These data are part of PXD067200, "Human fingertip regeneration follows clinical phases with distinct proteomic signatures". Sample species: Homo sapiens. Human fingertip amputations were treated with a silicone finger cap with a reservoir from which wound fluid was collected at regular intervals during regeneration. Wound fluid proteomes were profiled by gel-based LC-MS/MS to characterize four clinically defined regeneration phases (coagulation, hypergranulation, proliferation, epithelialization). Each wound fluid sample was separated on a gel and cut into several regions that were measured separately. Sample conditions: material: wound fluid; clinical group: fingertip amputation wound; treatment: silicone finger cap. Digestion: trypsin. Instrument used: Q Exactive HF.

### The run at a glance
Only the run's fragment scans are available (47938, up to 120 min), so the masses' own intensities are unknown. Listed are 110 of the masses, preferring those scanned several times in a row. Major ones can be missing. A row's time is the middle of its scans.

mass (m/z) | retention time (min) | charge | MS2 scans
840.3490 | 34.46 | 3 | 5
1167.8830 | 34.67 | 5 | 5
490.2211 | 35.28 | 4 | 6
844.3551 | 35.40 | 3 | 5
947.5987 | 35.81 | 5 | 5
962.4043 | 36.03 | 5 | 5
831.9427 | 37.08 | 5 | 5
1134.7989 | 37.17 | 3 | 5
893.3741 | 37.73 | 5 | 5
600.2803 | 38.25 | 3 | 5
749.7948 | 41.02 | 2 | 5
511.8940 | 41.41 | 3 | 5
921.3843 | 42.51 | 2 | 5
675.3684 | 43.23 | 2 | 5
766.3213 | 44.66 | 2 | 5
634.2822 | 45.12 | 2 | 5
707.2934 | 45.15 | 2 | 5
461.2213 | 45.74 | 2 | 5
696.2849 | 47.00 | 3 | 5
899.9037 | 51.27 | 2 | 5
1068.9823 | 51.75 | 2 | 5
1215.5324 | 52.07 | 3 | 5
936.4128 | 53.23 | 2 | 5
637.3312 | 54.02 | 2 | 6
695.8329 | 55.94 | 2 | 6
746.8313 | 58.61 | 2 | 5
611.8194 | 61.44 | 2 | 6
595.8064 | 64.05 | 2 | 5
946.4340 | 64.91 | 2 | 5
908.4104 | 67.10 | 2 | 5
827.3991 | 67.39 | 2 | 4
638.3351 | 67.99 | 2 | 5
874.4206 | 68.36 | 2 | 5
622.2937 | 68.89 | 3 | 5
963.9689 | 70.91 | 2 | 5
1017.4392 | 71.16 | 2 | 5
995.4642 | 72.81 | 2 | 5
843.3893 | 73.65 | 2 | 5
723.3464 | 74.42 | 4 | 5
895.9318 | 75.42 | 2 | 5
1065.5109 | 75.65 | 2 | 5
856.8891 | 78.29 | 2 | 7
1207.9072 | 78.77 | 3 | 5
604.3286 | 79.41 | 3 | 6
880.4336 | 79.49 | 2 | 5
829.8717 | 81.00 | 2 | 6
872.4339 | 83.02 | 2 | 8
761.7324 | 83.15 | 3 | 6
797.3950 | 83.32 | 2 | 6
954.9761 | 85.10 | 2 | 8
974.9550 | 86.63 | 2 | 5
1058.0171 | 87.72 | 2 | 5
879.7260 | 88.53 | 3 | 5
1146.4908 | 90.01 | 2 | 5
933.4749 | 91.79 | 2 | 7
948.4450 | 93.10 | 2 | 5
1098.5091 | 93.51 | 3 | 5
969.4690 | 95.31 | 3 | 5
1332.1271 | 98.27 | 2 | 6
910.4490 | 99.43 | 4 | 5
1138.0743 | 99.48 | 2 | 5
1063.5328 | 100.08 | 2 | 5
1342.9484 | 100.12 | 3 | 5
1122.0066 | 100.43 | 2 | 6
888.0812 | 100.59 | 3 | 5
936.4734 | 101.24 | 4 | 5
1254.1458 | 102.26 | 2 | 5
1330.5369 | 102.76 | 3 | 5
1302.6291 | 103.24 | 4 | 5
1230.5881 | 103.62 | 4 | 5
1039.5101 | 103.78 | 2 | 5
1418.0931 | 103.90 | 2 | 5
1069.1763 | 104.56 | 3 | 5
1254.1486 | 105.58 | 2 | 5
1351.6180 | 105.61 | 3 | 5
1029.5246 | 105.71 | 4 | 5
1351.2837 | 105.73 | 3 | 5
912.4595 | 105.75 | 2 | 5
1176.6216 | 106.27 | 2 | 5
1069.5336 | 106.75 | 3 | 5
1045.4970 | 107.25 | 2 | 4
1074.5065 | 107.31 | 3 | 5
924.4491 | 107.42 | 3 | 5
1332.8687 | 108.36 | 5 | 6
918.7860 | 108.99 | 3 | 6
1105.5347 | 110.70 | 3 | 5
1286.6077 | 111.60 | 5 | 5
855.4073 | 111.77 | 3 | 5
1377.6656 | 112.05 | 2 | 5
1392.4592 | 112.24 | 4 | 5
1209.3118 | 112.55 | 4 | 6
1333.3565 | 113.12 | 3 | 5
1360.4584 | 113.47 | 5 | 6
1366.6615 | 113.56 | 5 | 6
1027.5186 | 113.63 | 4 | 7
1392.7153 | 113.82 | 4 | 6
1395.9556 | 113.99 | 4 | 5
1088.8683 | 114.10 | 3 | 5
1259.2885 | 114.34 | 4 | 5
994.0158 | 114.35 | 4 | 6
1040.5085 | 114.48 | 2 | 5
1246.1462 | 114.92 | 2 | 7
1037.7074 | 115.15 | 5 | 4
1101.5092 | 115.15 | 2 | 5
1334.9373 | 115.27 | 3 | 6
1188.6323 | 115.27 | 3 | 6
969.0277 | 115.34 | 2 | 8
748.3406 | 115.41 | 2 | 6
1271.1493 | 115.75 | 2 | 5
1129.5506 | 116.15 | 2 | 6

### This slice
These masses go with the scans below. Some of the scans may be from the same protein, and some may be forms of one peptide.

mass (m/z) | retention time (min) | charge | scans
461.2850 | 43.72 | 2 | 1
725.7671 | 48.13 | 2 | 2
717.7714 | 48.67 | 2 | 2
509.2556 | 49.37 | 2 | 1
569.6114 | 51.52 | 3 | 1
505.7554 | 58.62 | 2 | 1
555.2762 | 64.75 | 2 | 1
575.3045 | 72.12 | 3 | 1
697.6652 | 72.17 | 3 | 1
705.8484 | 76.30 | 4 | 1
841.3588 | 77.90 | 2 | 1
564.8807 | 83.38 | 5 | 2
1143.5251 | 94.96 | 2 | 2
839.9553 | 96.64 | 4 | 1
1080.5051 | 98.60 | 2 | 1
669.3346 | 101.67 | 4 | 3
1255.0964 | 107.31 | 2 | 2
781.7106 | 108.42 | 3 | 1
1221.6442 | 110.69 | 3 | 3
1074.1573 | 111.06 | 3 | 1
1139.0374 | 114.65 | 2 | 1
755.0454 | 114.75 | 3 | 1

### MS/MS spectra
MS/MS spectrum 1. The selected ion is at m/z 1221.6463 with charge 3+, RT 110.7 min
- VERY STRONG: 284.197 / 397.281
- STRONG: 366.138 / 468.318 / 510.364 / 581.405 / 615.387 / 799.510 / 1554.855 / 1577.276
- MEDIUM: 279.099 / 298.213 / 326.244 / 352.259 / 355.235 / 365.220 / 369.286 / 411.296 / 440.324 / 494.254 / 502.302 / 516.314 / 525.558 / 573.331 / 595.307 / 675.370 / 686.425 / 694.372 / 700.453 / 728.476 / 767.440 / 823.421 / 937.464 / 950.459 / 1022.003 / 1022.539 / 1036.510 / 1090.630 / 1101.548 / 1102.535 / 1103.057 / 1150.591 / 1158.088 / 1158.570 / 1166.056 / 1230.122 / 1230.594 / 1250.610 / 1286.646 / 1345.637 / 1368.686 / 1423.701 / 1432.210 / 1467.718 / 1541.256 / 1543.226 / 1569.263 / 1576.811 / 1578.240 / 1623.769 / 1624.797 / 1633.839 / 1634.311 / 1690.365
What each peak is:
284.197: b3
298.213: internal LIA
326.244: internal LVL
365.220: y3
369.286: a4
397.281: b4
494.254: y4
510.364: b5
581.405: b6
595.307: y5
694.372: y6
728.476: b7
799.510: b8
823.421: y7
937.464: y8
1022.539: y17^2+
1090.630: b10
1102.535: y18^2+
1158.088: y19-NH3^2+
1230.594: y20^2+
1368.686: y22^2+
1423.701: y23-H2O^2+
1576.811: b27-NH3^2+
1577.276: y26^2+
1624.797: y27-H2O^2+
1633.839: y27^2+
1690.365: y28^2+
Proposed sequence: ALVLIAFAQYLQQC[Carbamidomethyl]PFEDHVK[Trimethyl]LVNEVTEFAK
Chance of being right: 75%
Protein: Albumin (ALB, P02768), if the peptide is right

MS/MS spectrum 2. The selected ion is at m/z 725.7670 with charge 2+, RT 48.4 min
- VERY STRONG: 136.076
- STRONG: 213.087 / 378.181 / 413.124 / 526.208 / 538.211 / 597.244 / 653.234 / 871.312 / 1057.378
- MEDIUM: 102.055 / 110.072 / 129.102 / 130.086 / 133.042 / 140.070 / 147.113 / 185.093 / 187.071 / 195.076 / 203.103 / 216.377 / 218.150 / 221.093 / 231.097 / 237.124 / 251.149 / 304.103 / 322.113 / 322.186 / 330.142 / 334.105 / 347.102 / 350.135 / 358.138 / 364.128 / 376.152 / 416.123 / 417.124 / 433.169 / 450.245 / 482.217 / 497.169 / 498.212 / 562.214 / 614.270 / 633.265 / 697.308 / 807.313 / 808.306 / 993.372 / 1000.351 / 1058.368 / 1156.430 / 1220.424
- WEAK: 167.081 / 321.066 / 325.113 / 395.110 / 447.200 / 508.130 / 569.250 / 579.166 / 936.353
What each peak is:
102.055: a1
129.102: y1-H2O
130.086: y1-NH3
133.042: immonium C(cam)
136.076: immonium Y
147.113: y1
187.071: internal GE
203.103: a2
213.087: b2-H2O
218.150: y2
221.093: internal YG
231.097: b2
321.066: internal C[Carbamidomethyl]C[Carbamidomethyl]
334.105: internal GEM[Oxidation]
347.102: internal ADC[Carbamidomethyl]
350.135: internal YGE
376.152: b3-H2O
378.181: y3
433.169: b4-H2O
497.169: internal YGEM[Oxidation]
538.211: y4
562.214: b5-H2O
653.234: y5
807.313: y7-CH4SO
871.312: y7
936.353: y8-CH4SO
993.372: y9-CH4SO
1000.351: y8
1057.378: y9
1220.424: y10
Proposed sequence: ETYGEM[Oxidation]ADC[Carbamidomethyl]C[Carbamidomethyl]AK
Chance of being right: 99%
Protein: Albumin (ALB, P02768)

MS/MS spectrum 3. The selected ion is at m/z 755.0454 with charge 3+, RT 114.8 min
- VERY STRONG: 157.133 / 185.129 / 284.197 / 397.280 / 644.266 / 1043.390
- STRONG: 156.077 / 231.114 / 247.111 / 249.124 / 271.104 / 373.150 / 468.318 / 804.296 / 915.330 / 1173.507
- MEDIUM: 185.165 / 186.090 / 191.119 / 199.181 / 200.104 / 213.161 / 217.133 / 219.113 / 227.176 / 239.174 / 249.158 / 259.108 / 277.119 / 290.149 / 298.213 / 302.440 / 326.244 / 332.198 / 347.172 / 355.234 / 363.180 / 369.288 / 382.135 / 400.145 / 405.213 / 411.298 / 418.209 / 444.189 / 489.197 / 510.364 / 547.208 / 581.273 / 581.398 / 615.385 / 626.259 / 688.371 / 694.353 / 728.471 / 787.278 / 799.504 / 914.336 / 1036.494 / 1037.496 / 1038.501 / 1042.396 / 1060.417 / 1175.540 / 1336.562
What each peak is:
156.077: y1
157.133: a2
185.129: b2
185.165: internal LV-CO
191.119: internal AF-CO
199.181: internal LI-CO
200.104: internal AQ
213.161: internal LV
219.113: internal AF
227.176: internal LI
249.124: internal FE-CO
259.108: internal FE-H2O
271.104: y2
277.119: internal FE
284.197: b3
290.149: internal AFA
298.213: internal LIA
326.244: internal LVL
332.198: internal IAF
347.172: internal FAQ
369.288: a4
382.135: y3-H2O
397.280: b4
400.145: y3
405.213: internal QYL
418.209: internal AFAQ
489.197: internal PFED
510.364: b5
547.208: y4
581.398: b6
626.259: y5-H2O
644.266: y5
728.471: b7
799.504: b8
804.296: y6
914.336: y7-H2O
915.330: y7-NH3
1042.396: y8-H2O
1043.390: y8-NH3
1060.417: y8
1173.507: y9
1336.562: y10
Proposed sequence: ALVLIAFAQYLQQC[Carbamidomethyl]PFEDH
Chance of being right: 99%
Protein: Albumin (ALB, P02768)

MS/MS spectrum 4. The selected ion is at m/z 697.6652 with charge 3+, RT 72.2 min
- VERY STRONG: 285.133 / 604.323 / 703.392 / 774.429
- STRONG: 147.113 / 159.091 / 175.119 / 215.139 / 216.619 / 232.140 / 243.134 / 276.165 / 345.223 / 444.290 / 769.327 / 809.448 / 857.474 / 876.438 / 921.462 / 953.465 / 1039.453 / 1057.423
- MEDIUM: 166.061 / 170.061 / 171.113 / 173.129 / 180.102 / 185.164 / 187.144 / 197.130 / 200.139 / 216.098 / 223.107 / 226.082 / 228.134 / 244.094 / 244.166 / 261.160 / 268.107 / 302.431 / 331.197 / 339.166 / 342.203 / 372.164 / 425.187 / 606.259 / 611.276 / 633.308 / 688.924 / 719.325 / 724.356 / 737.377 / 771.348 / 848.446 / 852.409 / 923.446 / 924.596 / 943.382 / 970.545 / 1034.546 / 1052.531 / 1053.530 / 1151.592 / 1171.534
What each peak is:
171.113: internal AV
175.119: y1
200.139: internal NL-CO
228.134: internal NL
232.140: y2
285.133: b2
345.223: y3
372.164: b3
425.187: b4-H2O
444.290: y4
604.323: y5
606.259: b5
703.392: y6
769.327: b6
774.429: y7
921.462: y8
943.382: b8
970.545: y9-CH4SO
1034.546: y9
1057.423: b9
Proposed sequence: FHSAYYSSNLM[Oxidation]AVC[Carbamidomethyl]VLGR
Chance of being right: 99%
Protein: Insulin-degrading enzyme (IDE, P14735)

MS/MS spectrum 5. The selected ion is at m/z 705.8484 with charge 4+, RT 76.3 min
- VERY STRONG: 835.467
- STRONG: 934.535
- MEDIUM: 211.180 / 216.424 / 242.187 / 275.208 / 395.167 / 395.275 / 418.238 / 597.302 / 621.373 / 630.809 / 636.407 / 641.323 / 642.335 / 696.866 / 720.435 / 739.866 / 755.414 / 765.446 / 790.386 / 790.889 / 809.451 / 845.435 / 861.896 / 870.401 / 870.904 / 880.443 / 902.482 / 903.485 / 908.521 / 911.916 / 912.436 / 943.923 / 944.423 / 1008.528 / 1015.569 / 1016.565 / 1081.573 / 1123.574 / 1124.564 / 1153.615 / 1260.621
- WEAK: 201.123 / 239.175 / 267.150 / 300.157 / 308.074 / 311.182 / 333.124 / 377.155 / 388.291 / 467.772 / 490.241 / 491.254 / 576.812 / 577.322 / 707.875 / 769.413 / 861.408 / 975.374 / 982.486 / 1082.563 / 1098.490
What each peak is:
211.180: a2
239.175: b2
242.187: internal LK
275.208: y2
308.074: internal M[Oxidation]C[Carbamidomethyl]
333.124: internal C[Carbamidomethyl]TA
388.291: y3
395.275: b3
418.238: b7^2+
467.772: b8^2+
621.373: b5
630.809: y10^2+
636.407: y5
720.435: b6
739.866: y12^2+
765.446: y6
790.386: y13^2+
790.889: y13^2+ M+1
835.467: b7
861.408: y21^3+
861.896: y14-NH3^2+
870.401: y14^2+
870.904: y14^2+ M+1
934.535: b8
943.923: y15^2+
944.423: y15^2+ M+1
1008.528: y8
1081.573: b9
1123.574: y9
1260.621: y10
Proposed sequence: [Delta:H(2)C(2)]-LVRPEVDVM[Oxidation]C[Carbamidomethyl]TAFHDNEETFLKK
Chance of being right: 85%
Protein: Albumin (ALB, P02768)

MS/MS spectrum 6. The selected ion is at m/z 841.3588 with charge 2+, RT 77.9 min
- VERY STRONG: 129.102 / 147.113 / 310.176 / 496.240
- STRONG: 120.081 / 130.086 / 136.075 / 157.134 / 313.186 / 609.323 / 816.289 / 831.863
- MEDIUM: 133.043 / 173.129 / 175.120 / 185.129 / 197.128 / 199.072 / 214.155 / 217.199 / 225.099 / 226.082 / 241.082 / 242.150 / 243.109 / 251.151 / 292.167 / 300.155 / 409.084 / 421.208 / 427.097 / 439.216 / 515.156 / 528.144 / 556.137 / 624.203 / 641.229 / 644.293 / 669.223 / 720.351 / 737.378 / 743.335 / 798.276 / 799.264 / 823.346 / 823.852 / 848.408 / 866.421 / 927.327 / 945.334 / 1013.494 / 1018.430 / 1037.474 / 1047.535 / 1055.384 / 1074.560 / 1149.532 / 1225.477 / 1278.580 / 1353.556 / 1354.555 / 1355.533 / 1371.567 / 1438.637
What each peak is:
120.081: immonium F
129.102: y1-H2O
130.086: y1-NH3
133.043: immonium C(cam)
136.075: immonium Y
147.113: y1
214.155: internal QL-CO
225.099: b2-H2O
226.082: b2-NH3
242.150: internal QL
243.109: b2
292.167: y2-H2O
300.155: internal LGE
310.176: y2
421.208: y3-H2O
439.216: y3
496.240: y4
528.144: a4
556.137: b4
609.323: y5
641.229: a5
669.223: b5
720.351: y6-NH3
737.378: y6
798.276: b6-H2O
799.264: b6-NH3
816.289: b6
848.408: y7-H2O
866.421: y7
927.327: b7-H2O
945.334: b7
1013.494: y8
1055.384: b8-H2O
1225.477: b10-H2O
Proposed sequence: QNC[Carbamidomethyl]ELFEQLGEYK + an aluminium ion in place of three protons (+23.958 Da) (site open)
Chance of being right: 90%
Protein: Albumin (ALB, P02768)

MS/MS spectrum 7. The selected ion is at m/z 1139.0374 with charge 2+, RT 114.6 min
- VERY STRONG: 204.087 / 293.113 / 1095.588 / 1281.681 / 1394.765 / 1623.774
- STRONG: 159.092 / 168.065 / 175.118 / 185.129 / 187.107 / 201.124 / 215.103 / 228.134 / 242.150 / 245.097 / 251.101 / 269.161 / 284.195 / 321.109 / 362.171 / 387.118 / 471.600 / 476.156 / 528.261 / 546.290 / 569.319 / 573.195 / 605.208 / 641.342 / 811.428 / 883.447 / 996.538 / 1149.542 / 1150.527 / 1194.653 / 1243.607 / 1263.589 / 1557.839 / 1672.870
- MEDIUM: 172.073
What each peak is:
245.097: b2
269.161: y2
387.118: b3-H2O
476.156: b4
528.261: y4
573.195: internal PC[Carbamidomethyl]AED
605.208: b5
641.342: y5
883.447: y7
996.538: y8
1095.588: y9
1194.653: y10
1281.681: y11
1394.765: y12
1557.839: y13
1672.870: y14
Proposed sequence: M[Oxidation]PC[Carbamidomethyl]AEDYLSVVLNQLC[Carbamidomethyl]VLH
Chance of being right: 95%
Also possible: MP[Oxidation]C[Carbamidomethyl]AEDYLSVVLNQLC[Carbamidomethyl]VLH (5%)
Protein: Albumin (ALB, P02768)

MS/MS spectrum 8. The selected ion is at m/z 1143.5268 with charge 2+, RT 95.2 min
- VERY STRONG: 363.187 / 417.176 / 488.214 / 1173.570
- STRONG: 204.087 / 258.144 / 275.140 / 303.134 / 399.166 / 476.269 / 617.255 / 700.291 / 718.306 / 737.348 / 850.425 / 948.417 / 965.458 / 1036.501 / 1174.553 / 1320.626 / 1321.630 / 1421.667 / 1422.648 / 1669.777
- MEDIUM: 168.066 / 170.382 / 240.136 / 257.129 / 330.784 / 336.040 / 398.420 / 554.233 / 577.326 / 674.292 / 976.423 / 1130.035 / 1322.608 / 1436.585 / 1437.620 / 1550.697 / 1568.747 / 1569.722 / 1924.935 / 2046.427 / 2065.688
What each peak is:
258.144: y2-H2O
275.140: a2
303.134: b2
363.187: y3
399.166: b3-H2O
417.176: b3
476.269: y4
488.214: b4
577.326: y5
617.255: b5
700.291: b6-H2O
718.306: b6
737.348: y6
850.425: y7
948.417: b8-H2O
965.458: y8
1036.501: y9
1173.570: y10
1320.626: y11
1321.630: y11 M+1
1421.667: y12
1436.585: b12
1568.747: y13
1669.777: y14
Proposed sequence: [Delta:H(2)C(2)]-EFNAETFTFHADIC[Carbamidomethyl]TLSEK
Chance of being right: 90%
Protein: Albumin (ALB, P02768)

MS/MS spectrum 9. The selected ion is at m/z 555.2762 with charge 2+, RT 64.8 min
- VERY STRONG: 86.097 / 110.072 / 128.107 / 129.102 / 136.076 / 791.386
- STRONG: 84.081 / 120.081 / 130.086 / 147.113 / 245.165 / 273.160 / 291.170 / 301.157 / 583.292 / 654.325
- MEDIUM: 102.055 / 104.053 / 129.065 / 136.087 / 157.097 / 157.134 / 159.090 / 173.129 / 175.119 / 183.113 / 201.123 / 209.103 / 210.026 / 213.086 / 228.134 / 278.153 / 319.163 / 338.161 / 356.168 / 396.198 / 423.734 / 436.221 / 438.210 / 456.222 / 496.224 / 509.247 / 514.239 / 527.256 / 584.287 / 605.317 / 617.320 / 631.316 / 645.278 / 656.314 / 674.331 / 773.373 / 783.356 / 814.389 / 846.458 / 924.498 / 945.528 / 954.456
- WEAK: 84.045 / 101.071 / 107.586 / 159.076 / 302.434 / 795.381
What each peak is:
84.081: immonium K-NH3
86.097: immonium L/I
104.053: immonium M
110.072: immonium H
120.081: immonium F
128.107: a1
129.102: y1-H2O
130.086: y1-NH3
136.076: immonium Y
147.113: y1
159.076: internal SA
209.103: internal HA
278.153: y2
291.170: a2
301.157: b2-H2O
319.163: b2
396.198: y7^2+
436.221: y4
438.210: b3-H2O
456.222: b3
509.247: b4-H2O
527.256: b4
583.292: y5
654.325: y6
656.314: b5-H2O
674.331: b5
773.373: y7-H2O
791.386: y7
814.389: b7-H2O
954.456: y8
Proposed sequence: [Acetyl]-LYHAFSAMK
Chance of being right: 80%
Protein: Plasma protease C1 inhibitor (SERPING1, P05155), if the peptide is right

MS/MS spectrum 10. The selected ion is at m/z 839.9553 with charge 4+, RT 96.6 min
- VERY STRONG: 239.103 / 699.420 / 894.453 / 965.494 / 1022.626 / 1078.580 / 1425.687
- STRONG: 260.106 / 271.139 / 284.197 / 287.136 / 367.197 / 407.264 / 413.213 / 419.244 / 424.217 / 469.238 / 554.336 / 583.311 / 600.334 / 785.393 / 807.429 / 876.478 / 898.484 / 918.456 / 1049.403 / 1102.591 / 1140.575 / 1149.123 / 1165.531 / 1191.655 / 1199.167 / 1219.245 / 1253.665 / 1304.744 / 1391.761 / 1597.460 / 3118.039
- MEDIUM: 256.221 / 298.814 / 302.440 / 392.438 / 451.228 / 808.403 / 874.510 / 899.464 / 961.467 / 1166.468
What each peak is:
271.139: b3
367.197: b4-NH3
424.217: b5-NH3
554.336: b6
699.420: y6
1022.626: y9
1149.123: y20^2+
Proposed sequence: QAALGIMQM[Oxidation]VEDTLIEHAHTKPLLPSQLVR isolated at M+1
Chance of being right: 35%
Also possible: QAALGIM[Oxidation]QMVEDTLIEHAHTKPLLPSQLVR isolated at M+1 (25%)
Protein: Insulin-degrading enzyme (IDE, P14735), if the peptide is right

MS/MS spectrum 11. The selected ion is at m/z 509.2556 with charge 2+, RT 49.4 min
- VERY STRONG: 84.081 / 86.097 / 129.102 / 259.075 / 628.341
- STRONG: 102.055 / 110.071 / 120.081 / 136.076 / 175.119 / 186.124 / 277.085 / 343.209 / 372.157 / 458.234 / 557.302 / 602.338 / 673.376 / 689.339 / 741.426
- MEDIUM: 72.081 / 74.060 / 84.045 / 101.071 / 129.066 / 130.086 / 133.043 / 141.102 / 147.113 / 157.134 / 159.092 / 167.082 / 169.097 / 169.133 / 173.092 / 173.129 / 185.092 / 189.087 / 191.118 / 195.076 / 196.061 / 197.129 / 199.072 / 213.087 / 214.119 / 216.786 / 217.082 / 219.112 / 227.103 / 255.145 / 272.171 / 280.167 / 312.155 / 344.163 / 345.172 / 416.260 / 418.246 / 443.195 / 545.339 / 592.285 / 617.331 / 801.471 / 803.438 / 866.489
What each peak is:
72.081: immonium V
84.045: immonium E-H2O
86.097: immonium L/I
102.055: a1
141.102: internal AP-CO
169.097: internal AP
175.119: y1
213.087: b2-CH4SO
255.145: y2-NH3
259.075: b2-H2O
272.171: y2
277.085: b2
343.209: y3
372.157: b3-H2O
443.195: b4-H2O
458.234: y4
557.302: y5
628.341: y6
741.426: y7
Proposed sequence: EM[Oxidation]LAVDAPR
Chance of being right: 99%
Protein: Insulin-degrading enzyme (IDE, P14735)

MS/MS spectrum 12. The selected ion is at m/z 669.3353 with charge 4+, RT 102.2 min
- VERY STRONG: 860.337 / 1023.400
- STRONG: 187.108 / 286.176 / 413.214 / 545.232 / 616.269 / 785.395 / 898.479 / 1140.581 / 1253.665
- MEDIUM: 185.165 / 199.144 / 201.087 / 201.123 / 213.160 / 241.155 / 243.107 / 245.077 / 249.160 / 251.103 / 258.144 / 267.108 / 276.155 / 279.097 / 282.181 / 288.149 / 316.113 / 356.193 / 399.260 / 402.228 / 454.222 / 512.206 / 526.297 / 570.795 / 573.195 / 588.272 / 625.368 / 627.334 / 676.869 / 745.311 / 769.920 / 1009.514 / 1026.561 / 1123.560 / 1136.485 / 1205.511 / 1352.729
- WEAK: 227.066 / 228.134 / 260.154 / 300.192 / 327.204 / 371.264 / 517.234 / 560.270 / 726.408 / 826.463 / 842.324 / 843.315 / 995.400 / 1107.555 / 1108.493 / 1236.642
What each peak is:
185.165: internal VL-CO
187.108: internal SV
199.144: internal VV
201.087: internal AE
201.123: internal LS
213.160: internal VL
227.066: internal ED-H2O
228.134: internal LN
243.107: internal NQ
245.077: internal ED
251.103: internal DY-CO
258.144: y2-H2O
260.154: a2
267.108: internal HE
276.155: y2
279.097: internal DY
282.181: internal LSV-H2O
286.176: internal SVV
288.149: b2
300.192: internal LSV
316.113: internal AED
327.204: internal VLN
356.193: internal LNQ
399.260: internal LSVV
413.214: y3
512.206: b8^2+
517.234: a4
526.297: y4
545.232: b4
570.795: y9^2+
573.195: internal PC[Carbamidomethyl]AED
588.272: a5
616.269: b5
625.368: y5
627.334: y10^2+
676.869: y11^2+
726.408: y12^2+
745.311: b6
769.920: y13^2+
785.395: y6
826.463: y14^2+
842.324: b7-H2O
843.315: b7-NH3
860.337: b7
898.479: y7
995.400: a8
1009.514: y8-NH3
1023.400: b8
1108.493: a9
1123.560: y9-NH3
1136.485: b9
1140.581: y9
1205.511: b10-H2O
1236.642: y10-NH3
1253.665: y10
1352.729: y11
Proposed sequence: RMPC[Carbamidomethyl]AEDYLSVVLNQLC[Carbamidomethyl]VLHEK
Chance of being right: 99%
Protein: Albumin (ALB, P02768)

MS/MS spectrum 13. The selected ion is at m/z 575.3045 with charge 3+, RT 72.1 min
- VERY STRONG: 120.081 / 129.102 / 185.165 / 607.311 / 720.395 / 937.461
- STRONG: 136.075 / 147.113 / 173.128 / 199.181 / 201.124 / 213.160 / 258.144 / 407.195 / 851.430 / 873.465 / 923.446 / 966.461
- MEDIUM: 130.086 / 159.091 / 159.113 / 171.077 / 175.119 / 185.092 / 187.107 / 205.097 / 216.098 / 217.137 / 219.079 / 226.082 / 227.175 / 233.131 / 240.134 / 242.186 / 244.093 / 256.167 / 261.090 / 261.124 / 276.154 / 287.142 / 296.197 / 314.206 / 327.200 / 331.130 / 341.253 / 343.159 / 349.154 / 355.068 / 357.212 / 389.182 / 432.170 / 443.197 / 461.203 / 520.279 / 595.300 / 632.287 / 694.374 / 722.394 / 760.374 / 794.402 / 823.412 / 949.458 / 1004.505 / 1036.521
What each peak is:
129.102: y1-H2O
130.086: y1-NH3
147.113: y1
242.186: b2
258.144: y2-H2O
276.154: y2
296.197: internal LSI-H2O
314.206: internal LSI
341.253: b3
389.182: y3-H2O
407.195: y3
432.170: internal TSQD
461.203: internal SIME
520.279: y4
607.311: y5
720.395: y6
851.430: y7
873.465: b8
966.461: y8
1004.505: b9
Proposed sequence: IKVTTSQDMLSIMEK
Chance of being right: 99%
Protein: Plasma protease C1 inhibitor (SERPING1, P05155)

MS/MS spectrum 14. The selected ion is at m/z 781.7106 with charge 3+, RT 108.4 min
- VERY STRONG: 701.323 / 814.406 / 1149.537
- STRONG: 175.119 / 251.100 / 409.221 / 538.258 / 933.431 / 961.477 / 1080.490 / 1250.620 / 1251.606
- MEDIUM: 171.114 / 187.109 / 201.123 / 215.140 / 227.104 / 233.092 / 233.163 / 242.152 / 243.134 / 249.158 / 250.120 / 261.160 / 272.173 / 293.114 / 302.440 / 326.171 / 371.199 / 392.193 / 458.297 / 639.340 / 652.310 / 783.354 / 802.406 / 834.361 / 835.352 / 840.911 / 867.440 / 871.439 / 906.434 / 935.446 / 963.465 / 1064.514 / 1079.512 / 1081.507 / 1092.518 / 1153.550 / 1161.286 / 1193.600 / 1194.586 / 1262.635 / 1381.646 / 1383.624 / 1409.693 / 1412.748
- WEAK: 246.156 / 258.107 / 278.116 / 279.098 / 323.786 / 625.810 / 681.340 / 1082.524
What each peak is:
171.114: internal LG
175.119: y1
233.163: internal FL-CO
246.156: y2
250.120: a2
261.160: internal FL
278.116: b2
293.114: internal YE
392.193: y3-NH3
409.221: y3
538.258: y4
701.323: y5
814.406: y6
835.352: b7
961.477: y7
1081.507: b9
1092.518: y8
1149.537: y9
1194.586: b10
1251.606: b11
1262.635: y10
1409.693: y11
Proposed sequence: NYAEAK[Carbamyl]DVFLGMFLYEYAR
Chance of being right: 80%
Also possible: [Carbamyl]-NYAEAKDVFLGMFLYEYAR (5%)
Protein: Albumin (ALB, P02768)

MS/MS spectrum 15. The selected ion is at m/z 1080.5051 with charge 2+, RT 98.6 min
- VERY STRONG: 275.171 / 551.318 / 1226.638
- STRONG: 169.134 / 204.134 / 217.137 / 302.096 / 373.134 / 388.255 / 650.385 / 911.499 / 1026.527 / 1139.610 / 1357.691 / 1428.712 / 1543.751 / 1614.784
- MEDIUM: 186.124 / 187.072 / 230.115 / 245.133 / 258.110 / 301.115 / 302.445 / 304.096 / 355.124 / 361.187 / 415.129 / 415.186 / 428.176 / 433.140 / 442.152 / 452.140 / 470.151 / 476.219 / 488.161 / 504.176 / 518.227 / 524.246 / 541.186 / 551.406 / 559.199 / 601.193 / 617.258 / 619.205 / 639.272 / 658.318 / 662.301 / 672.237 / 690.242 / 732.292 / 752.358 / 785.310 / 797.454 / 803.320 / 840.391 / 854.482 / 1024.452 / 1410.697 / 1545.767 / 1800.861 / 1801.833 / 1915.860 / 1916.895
What each peak is: nothing assigned
Proposed sequence: no peptide assigned

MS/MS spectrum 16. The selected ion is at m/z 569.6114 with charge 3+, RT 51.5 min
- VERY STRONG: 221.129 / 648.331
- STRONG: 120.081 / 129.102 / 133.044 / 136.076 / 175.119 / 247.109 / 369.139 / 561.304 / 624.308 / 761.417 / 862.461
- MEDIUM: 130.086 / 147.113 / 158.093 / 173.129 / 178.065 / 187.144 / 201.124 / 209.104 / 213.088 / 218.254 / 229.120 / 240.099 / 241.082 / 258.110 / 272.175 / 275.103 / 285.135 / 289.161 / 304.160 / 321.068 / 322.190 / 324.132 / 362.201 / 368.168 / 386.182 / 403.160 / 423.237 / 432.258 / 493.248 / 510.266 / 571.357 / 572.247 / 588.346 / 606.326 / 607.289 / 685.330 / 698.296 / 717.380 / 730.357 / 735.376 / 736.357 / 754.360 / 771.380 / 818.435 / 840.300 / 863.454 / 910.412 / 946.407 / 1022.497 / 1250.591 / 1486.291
What each peak is:
120.081: immonium F
133.044: immonium C(cam)
158.093: y1-NH3
173.129: internal LS-CO
175.119: y1
201.124: internal LS
209.104: internal HA
221.129: a2
229.120: internal DI
285.135: internal FH
304.160: y2
324.132: internal HAD
368.168: b3-H2O
386.182: b3
432.258: y3
561.304: y4
572.247: b5
648.331: y5
685.330: b6
761.417: y6
862.461: y7
946.407: b8
1022.497: y8
1250.591: y10
Proposed sequence: TFHADIC[Carbamidomethyl]TLSEKER
Chance of being right: 99%
Protein: Albumin (ALB, P02768)

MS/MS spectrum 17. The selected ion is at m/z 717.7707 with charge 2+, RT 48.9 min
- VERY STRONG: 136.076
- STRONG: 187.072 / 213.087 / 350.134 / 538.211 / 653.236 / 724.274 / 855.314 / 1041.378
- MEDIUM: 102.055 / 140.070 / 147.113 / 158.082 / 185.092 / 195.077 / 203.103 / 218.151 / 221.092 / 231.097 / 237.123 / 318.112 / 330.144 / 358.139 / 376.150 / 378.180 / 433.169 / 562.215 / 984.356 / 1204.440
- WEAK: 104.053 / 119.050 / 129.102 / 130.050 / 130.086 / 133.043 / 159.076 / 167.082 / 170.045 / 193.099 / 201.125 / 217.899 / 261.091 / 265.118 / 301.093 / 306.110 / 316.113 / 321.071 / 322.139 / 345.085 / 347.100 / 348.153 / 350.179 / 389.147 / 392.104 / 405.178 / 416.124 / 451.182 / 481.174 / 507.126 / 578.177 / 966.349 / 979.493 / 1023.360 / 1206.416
Relative to scan 2, this peptide measures about 15.99 Da lighter. Shared peaks include scan 2's b2, y1, y2, y3, y4 and y5. Shifted by that mass: that scan's y7 to 855.314, y8 to 984.356, y9 to 1041.378, y10 to 1204.440.
What each peak is:
102.055: a1
104.053: immonium M
129.102: y1-H2O
130.086: y1-NH3
133.043: immonium C(cam)
136.076: immonium Y
147.113: y1
159.076: internal GE-CO
187.072: internal GE
193.099: internal YG-CO
201.125: y2-NH3
203.103: a2
213.087: b2-H2O
218.151: y2
221.092: internal YG
231.097: b2
237.123: internal TY-CO
261.091: internal EM
265.118: internal TY
318.112: internal GEM
321.071: internal C[Carbamidomethyl]C[Carbamidomethyl]
322.139: internal TYG
347.100: internal ADC[Carbamidomethyl]
350.134: internal YGE
376.150: b3-H2O
378.180: y3
389.147: internal GEMA
392.104: internal C[Carbamidomethyl]C[Carbamidomethyl]A
433.169: b4-H2O
451.182: b4
481.174: internal YGEM
538.211: y4
562.215: b5-H2O
653.236: y5
724.274: y6
855.314: y7
966.349: y8-H2O
984.356: y8
1023.360: y9-H2O
1041.378: y9
1204.440: y10
Proposed sequence: ETYGEMADC[Carbamidomethyl]C[Carbamidomethyl]AK
Chance of being right: 99%
Protein: Albumin (ALB, P02768)

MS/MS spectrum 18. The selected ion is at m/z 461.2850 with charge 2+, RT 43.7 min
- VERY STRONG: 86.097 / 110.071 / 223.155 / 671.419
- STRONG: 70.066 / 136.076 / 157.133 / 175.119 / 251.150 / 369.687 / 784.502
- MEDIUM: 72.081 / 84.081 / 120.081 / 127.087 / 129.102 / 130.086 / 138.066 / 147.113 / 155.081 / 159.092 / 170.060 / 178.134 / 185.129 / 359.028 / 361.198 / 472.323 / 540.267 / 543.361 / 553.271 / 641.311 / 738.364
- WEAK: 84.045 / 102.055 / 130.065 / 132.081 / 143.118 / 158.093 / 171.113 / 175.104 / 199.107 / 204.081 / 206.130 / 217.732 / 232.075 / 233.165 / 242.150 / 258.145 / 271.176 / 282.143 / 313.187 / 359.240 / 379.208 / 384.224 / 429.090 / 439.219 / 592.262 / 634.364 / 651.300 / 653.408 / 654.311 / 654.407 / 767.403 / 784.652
What each peak is:
84.045: immonium Q-NH3
86.097: immonium L/I
110.071: immonium H
157.133: internal AL-CO
158.093: y1-NH3
175.119: y1
185.129: internal AL
223.155: a2
242.150: internal IQ
251.150: b2
271.176: y2-NH3
313.187: internal IQA
359.240: y3
361.198: b3-H2O
379.208: b3
384.224: internal QALA
472.323: y4
543.361: y5
634.364: b6
671.419: y6
784.502: y7
Proposed sequence: HIQALAIR
Chance of being right: 99%
Protein: Insulin-degrading enzyme (IDE, P14735)

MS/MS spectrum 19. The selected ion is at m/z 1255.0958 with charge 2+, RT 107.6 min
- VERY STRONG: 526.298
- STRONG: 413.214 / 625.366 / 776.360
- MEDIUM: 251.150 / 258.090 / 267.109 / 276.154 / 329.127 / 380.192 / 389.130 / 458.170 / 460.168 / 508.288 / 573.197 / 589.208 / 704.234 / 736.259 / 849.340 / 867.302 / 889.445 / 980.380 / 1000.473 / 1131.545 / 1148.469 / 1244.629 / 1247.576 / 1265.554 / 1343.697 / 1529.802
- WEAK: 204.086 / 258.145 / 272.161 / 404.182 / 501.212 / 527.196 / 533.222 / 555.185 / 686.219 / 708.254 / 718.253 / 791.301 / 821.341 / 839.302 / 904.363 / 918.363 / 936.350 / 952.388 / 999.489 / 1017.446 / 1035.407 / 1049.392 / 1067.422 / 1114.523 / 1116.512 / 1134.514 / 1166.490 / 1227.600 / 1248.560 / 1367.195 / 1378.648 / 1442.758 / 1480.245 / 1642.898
Compared with scan 12, this peptide measures about 165.14 Da lighter. Recurring here: scan 12's y2, y3, y4 and y5.
What each peak is:
251.150: internal LH
258.090: internal PC[Carbamidomethyl]
258.145: y2-H2O
267.109: internal HE
276.154: y2
329.127: internal PC[Carbamidomethyl]A
380.192: internal LHE
389.130: b3
413.214: y3
458.170: internal PC[Carbamidomethyl]AE
460.168: b4
501.212: internal C[Trioxidation]VLH
508.288: y4-H2O
526.298: y4
573.197: internal PC[Carbamidomethyl]AED
589.208: b5
625.366: y5
686.219: b6-H2O
704.234: b6
736.259: internal PC[Carbamidomethyl]AEDY
776.360: y6
839.302: a7
867.302: b7
889.445: y7
952.388: a8
980.380: b8
999.489: y8-H2O
1000.473: y8-NH3
1067.422: b9
1114.523: y9-NH3
1131.545: y9
1148.469: b10-H2O
1166.490: b10
1227.600: y10-NH3
1244.629: y10
1265.554: b11
1343.697: y11
1378.648: b12
1442.758: y12
1529.802: y13
1642.898: y14
Proposed sequence: MPC[Carbamidomethyl]AEDYLSVVLNQLC[Trioxidation]VLHEK
Chance of being right: 90%
Protein: Albumin (ALB, P02768)

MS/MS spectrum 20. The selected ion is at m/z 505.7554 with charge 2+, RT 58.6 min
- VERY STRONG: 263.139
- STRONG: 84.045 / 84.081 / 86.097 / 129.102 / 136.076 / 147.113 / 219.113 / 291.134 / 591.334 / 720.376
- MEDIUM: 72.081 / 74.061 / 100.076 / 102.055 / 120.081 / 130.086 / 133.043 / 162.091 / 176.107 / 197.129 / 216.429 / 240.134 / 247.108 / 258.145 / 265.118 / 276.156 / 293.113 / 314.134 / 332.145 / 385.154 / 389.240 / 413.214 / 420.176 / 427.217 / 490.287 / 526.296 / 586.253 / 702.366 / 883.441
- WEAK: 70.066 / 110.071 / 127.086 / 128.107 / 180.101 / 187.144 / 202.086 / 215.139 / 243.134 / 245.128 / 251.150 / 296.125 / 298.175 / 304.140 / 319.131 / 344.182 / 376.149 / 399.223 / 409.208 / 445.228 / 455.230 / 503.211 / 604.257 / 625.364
What each peak is:
74.061: immonium T
84.045: immonium E-H2O
84.081: immonium K-NH3
86.097: immonium L/I
100.076: a1
102.055: immonium E
129.102: y1-H2O
130.086: y1-NH3
136.076: immonium Y
147.113: y1
187.144: internal TL-CO
197.129: internal TL-H2O
215.139: internal TL
243.134: internal LE
258.145: y2-H2O
263.139: a2
265.118: internal YE-CO
276.156: y2
291.134: b2
293.113: internal YE
314.134: internal ETT-H2O
332.145: internal ETT
344.182: internal TLE
389.240: y3
420.176: b3
445.228: internal ETTL
490.287: y4
503.211: b4-H2O
591.334: y5
604.257: b5-H2O
702.366: y6-H2O
720.376: y6
883.441: y7
Proposed sequence: [Delta:H(2)C(2)]-TYETTLEK
Chance of being right: 85%
Protein: Albumin (ALB, P02768)

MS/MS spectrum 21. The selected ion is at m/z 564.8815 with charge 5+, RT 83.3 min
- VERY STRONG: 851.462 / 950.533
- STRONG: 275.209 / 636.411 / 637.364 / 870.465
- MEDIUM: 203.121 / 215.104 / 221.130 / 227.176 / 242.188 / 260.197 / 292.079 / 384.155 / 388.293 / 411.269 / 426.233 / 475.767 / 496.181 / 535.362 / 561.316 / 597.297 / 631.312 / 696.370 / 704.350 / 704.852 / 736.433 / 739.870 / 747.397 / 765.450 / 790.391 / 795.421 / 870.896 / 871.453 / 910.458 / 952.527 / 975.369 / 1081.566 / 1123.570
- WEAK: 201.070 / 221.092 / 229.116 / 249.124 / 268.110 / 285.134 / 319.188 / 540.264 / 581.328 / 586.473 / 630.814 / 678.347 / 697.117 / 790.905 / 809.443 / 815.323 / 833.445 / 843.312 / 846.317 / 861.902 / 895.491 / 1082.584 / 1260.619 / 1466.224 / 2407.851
The same neutral mass as scan 5, at another charge, but 7 min later. A modification may sit on another residue here, which would move the fragments between the two sites. The peaks in common include that scan's y3, y5, y6, y9, y10, y10^2+, y12^2+ and y13^2+.
What each peak is:
215.104: internal VD
221.130: internal TF-CO
227.176: a2
229.116: internal EV
242.188: internal LK
249.124: internal TF
275.209: y2
285.134: internal FH
292.079: internal MC[Carbamidomethyl]
319.188: b5^2+
388.293: y3
411.269: b3
426.233: b7^2+
475.767: b8^2+
496.181: internal HDNE
535.362: y4
540.264: internal PEVDV
630.814: y10^2+
631.312: y10^2+ M+1
636.411: y5
637.364: b5
704.350: y11^2+
704.852: y11^2+ M+1
736.433: b6
739.870: y12^2+
765.450: y6
790.391: y13^2+
833.445: b7-H2O
851.462: b7
861.902: y14-NH3^2+
950.533: b8
1081.566: b9
1123.570: y9
1260.619: y10
Proposed sequence: [Acetyl]-LVRPEVDVMC[Carbamidomethyl]TAFHDNEETFLKK
Chance of being right: 85%
Protein: Albumin (ALB, P02768)

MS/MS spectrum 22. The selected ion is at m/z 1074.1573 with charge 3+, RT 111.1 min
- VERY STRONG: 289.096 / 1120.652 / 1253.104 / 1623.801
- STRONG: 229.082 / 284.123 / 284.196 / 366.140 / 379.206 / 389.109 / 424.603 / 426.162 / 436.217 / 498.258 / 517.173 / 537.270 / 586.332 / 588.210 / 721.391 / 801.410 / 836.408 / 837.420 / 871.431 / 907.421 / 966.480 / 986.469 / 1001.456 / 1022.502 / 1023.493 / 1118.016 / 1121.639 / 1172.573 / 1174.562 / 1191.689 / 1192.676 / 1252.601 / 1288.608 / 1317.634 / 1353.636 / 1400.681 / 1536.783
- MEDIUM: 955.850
What each peak is:
229.082: b2
379.206: y3
389.109: b3
436.217: y4
517.173: b4
537.270: y5
588.210: b5
721.391: y7
836.408: y8
1022.502: y9
1118.016: y18^2+
1174.562: y19^2+
1252.601: y21^2+
1253.104: y21^2+ M+1
Proposed sequence: [Acetyl]-GEC[Carbamidomethyl]QAEGVLFFQGDREWFWDLATGTMK
Chance of being right: 85%
Protein: Hemopexin (HPX, P02790)

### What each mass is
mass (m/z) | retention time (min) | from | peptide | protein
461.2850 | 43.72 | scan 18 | HIQALAIR | IDE
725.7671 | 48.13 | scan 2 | ETYGEM[Oxidation]ADC[Carbamidomethyl]C[Carbamidomethyl]AK | ALB
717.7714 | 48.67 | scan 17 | ETYGEMADC[Carbamidomethyl]C[Carbamidomethyl]AK | ALB
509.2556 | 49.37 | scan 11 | EM[Oxidation]LAVDAPR | IDE
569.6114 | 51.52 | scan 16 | TFHADIC[Carbamidomethyl]TLSEKER | ALB
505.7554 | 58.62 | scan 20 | [Delta:H(2)C(2)]-TYETTLEK | ALB
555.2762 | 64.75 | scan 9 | [Acetyl]-LYHAFSAMK (uncertain) | SERPING1, if the peptide is right
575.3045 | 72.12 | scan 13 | IKVTTSQDMLSIMEK | SERPING1
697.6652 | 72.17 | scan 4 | FHSAYYSSNLM[Oxidation]AVC[Carbamidomethyl]VLGR | IDE
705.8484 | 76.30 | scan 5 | [Delta:H(2)C(2)]-LVRPEVDVM[Oxidation]C[Carbamidomethyl]TAFHDNEETFLKK | ALB
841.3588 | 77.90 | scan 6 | QNC[Carbamidomethyl]ELFEQLGEYK and an aluminium ion in place of three protons (+23.958 Da), position not fixed by the fragments | ALB
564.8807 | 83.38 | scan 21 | [Acetyl]-LVRPEVDVMC[Carbamidomethyl]TAFHDNEETFLKK | ALB
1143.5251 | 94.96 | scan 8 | [Delta:H(2)C(2)]-EFNAETFTFHADIC[Carbamidomethyl]TLSEK | ALB
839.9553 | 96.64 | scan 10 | QAALGIMQM[Oxidation]VEDTLIEHAHTKPLLPSQLVR isolated at M+1 (only a guess) | IDE, if the peptide is right
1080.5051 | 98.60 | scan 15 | unassigned | -
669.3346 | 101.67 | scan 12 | RMPC[Carbamidomethyl]AEDYLSVVLNQLC[Carbamidomethyl]VLHEK | ALB
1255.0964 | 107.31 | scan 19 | MPC[Carbamidomethyl]AEDYLSVVLNQLC[Trioxidation]VLHEK | ALB
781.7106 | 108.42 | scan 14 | NYAEAK[Carbamyl]DVFLGMFLYEYAR (site uncertain) | ALB
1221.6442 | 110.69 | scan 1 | ALVLIAFAQYLQQC[Carbamidomethyl]PFEDHVK[Trimethyl]LVNEVTEFAK (uncertain) | ALB, if the peptide is right
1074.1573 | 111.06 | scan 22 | [Acetyl]-GEC[Carbamidomethyl]QAEGVLFFQGDREWFWDLATGTMK | HPX
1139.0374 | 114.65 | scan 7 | M[Oxidation]PC[Carbamidomethyl]AEDYLSVVLNQLC[Carbamidomethyl]VLH (site uncertain) | ALB
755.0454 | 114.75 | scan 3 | ALVLIAFAQYLQQC[Carbamidomethyl]PFEDH | ALB

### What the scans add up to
- Scans 2, 3, 5, 6, 7, 8, 12, 14, 16, 17, 19, 20 and 21: 11 peptides of Albumin (ALB, P02768). These scans cover residues 45-63, 106-117, 139-161, 342-360, 376-383, 414-426, 469-490 and 525-545 of its 609 residues. Scan 1 may belong here too.
- Scans 4, 11 and 18: 3 peptides of Insulin-degrading enzyme (IDE, P14735). These scans cover residues 244-261, 885-892 and 942-950 of its 1019 residues. Scan 10 may belong here too.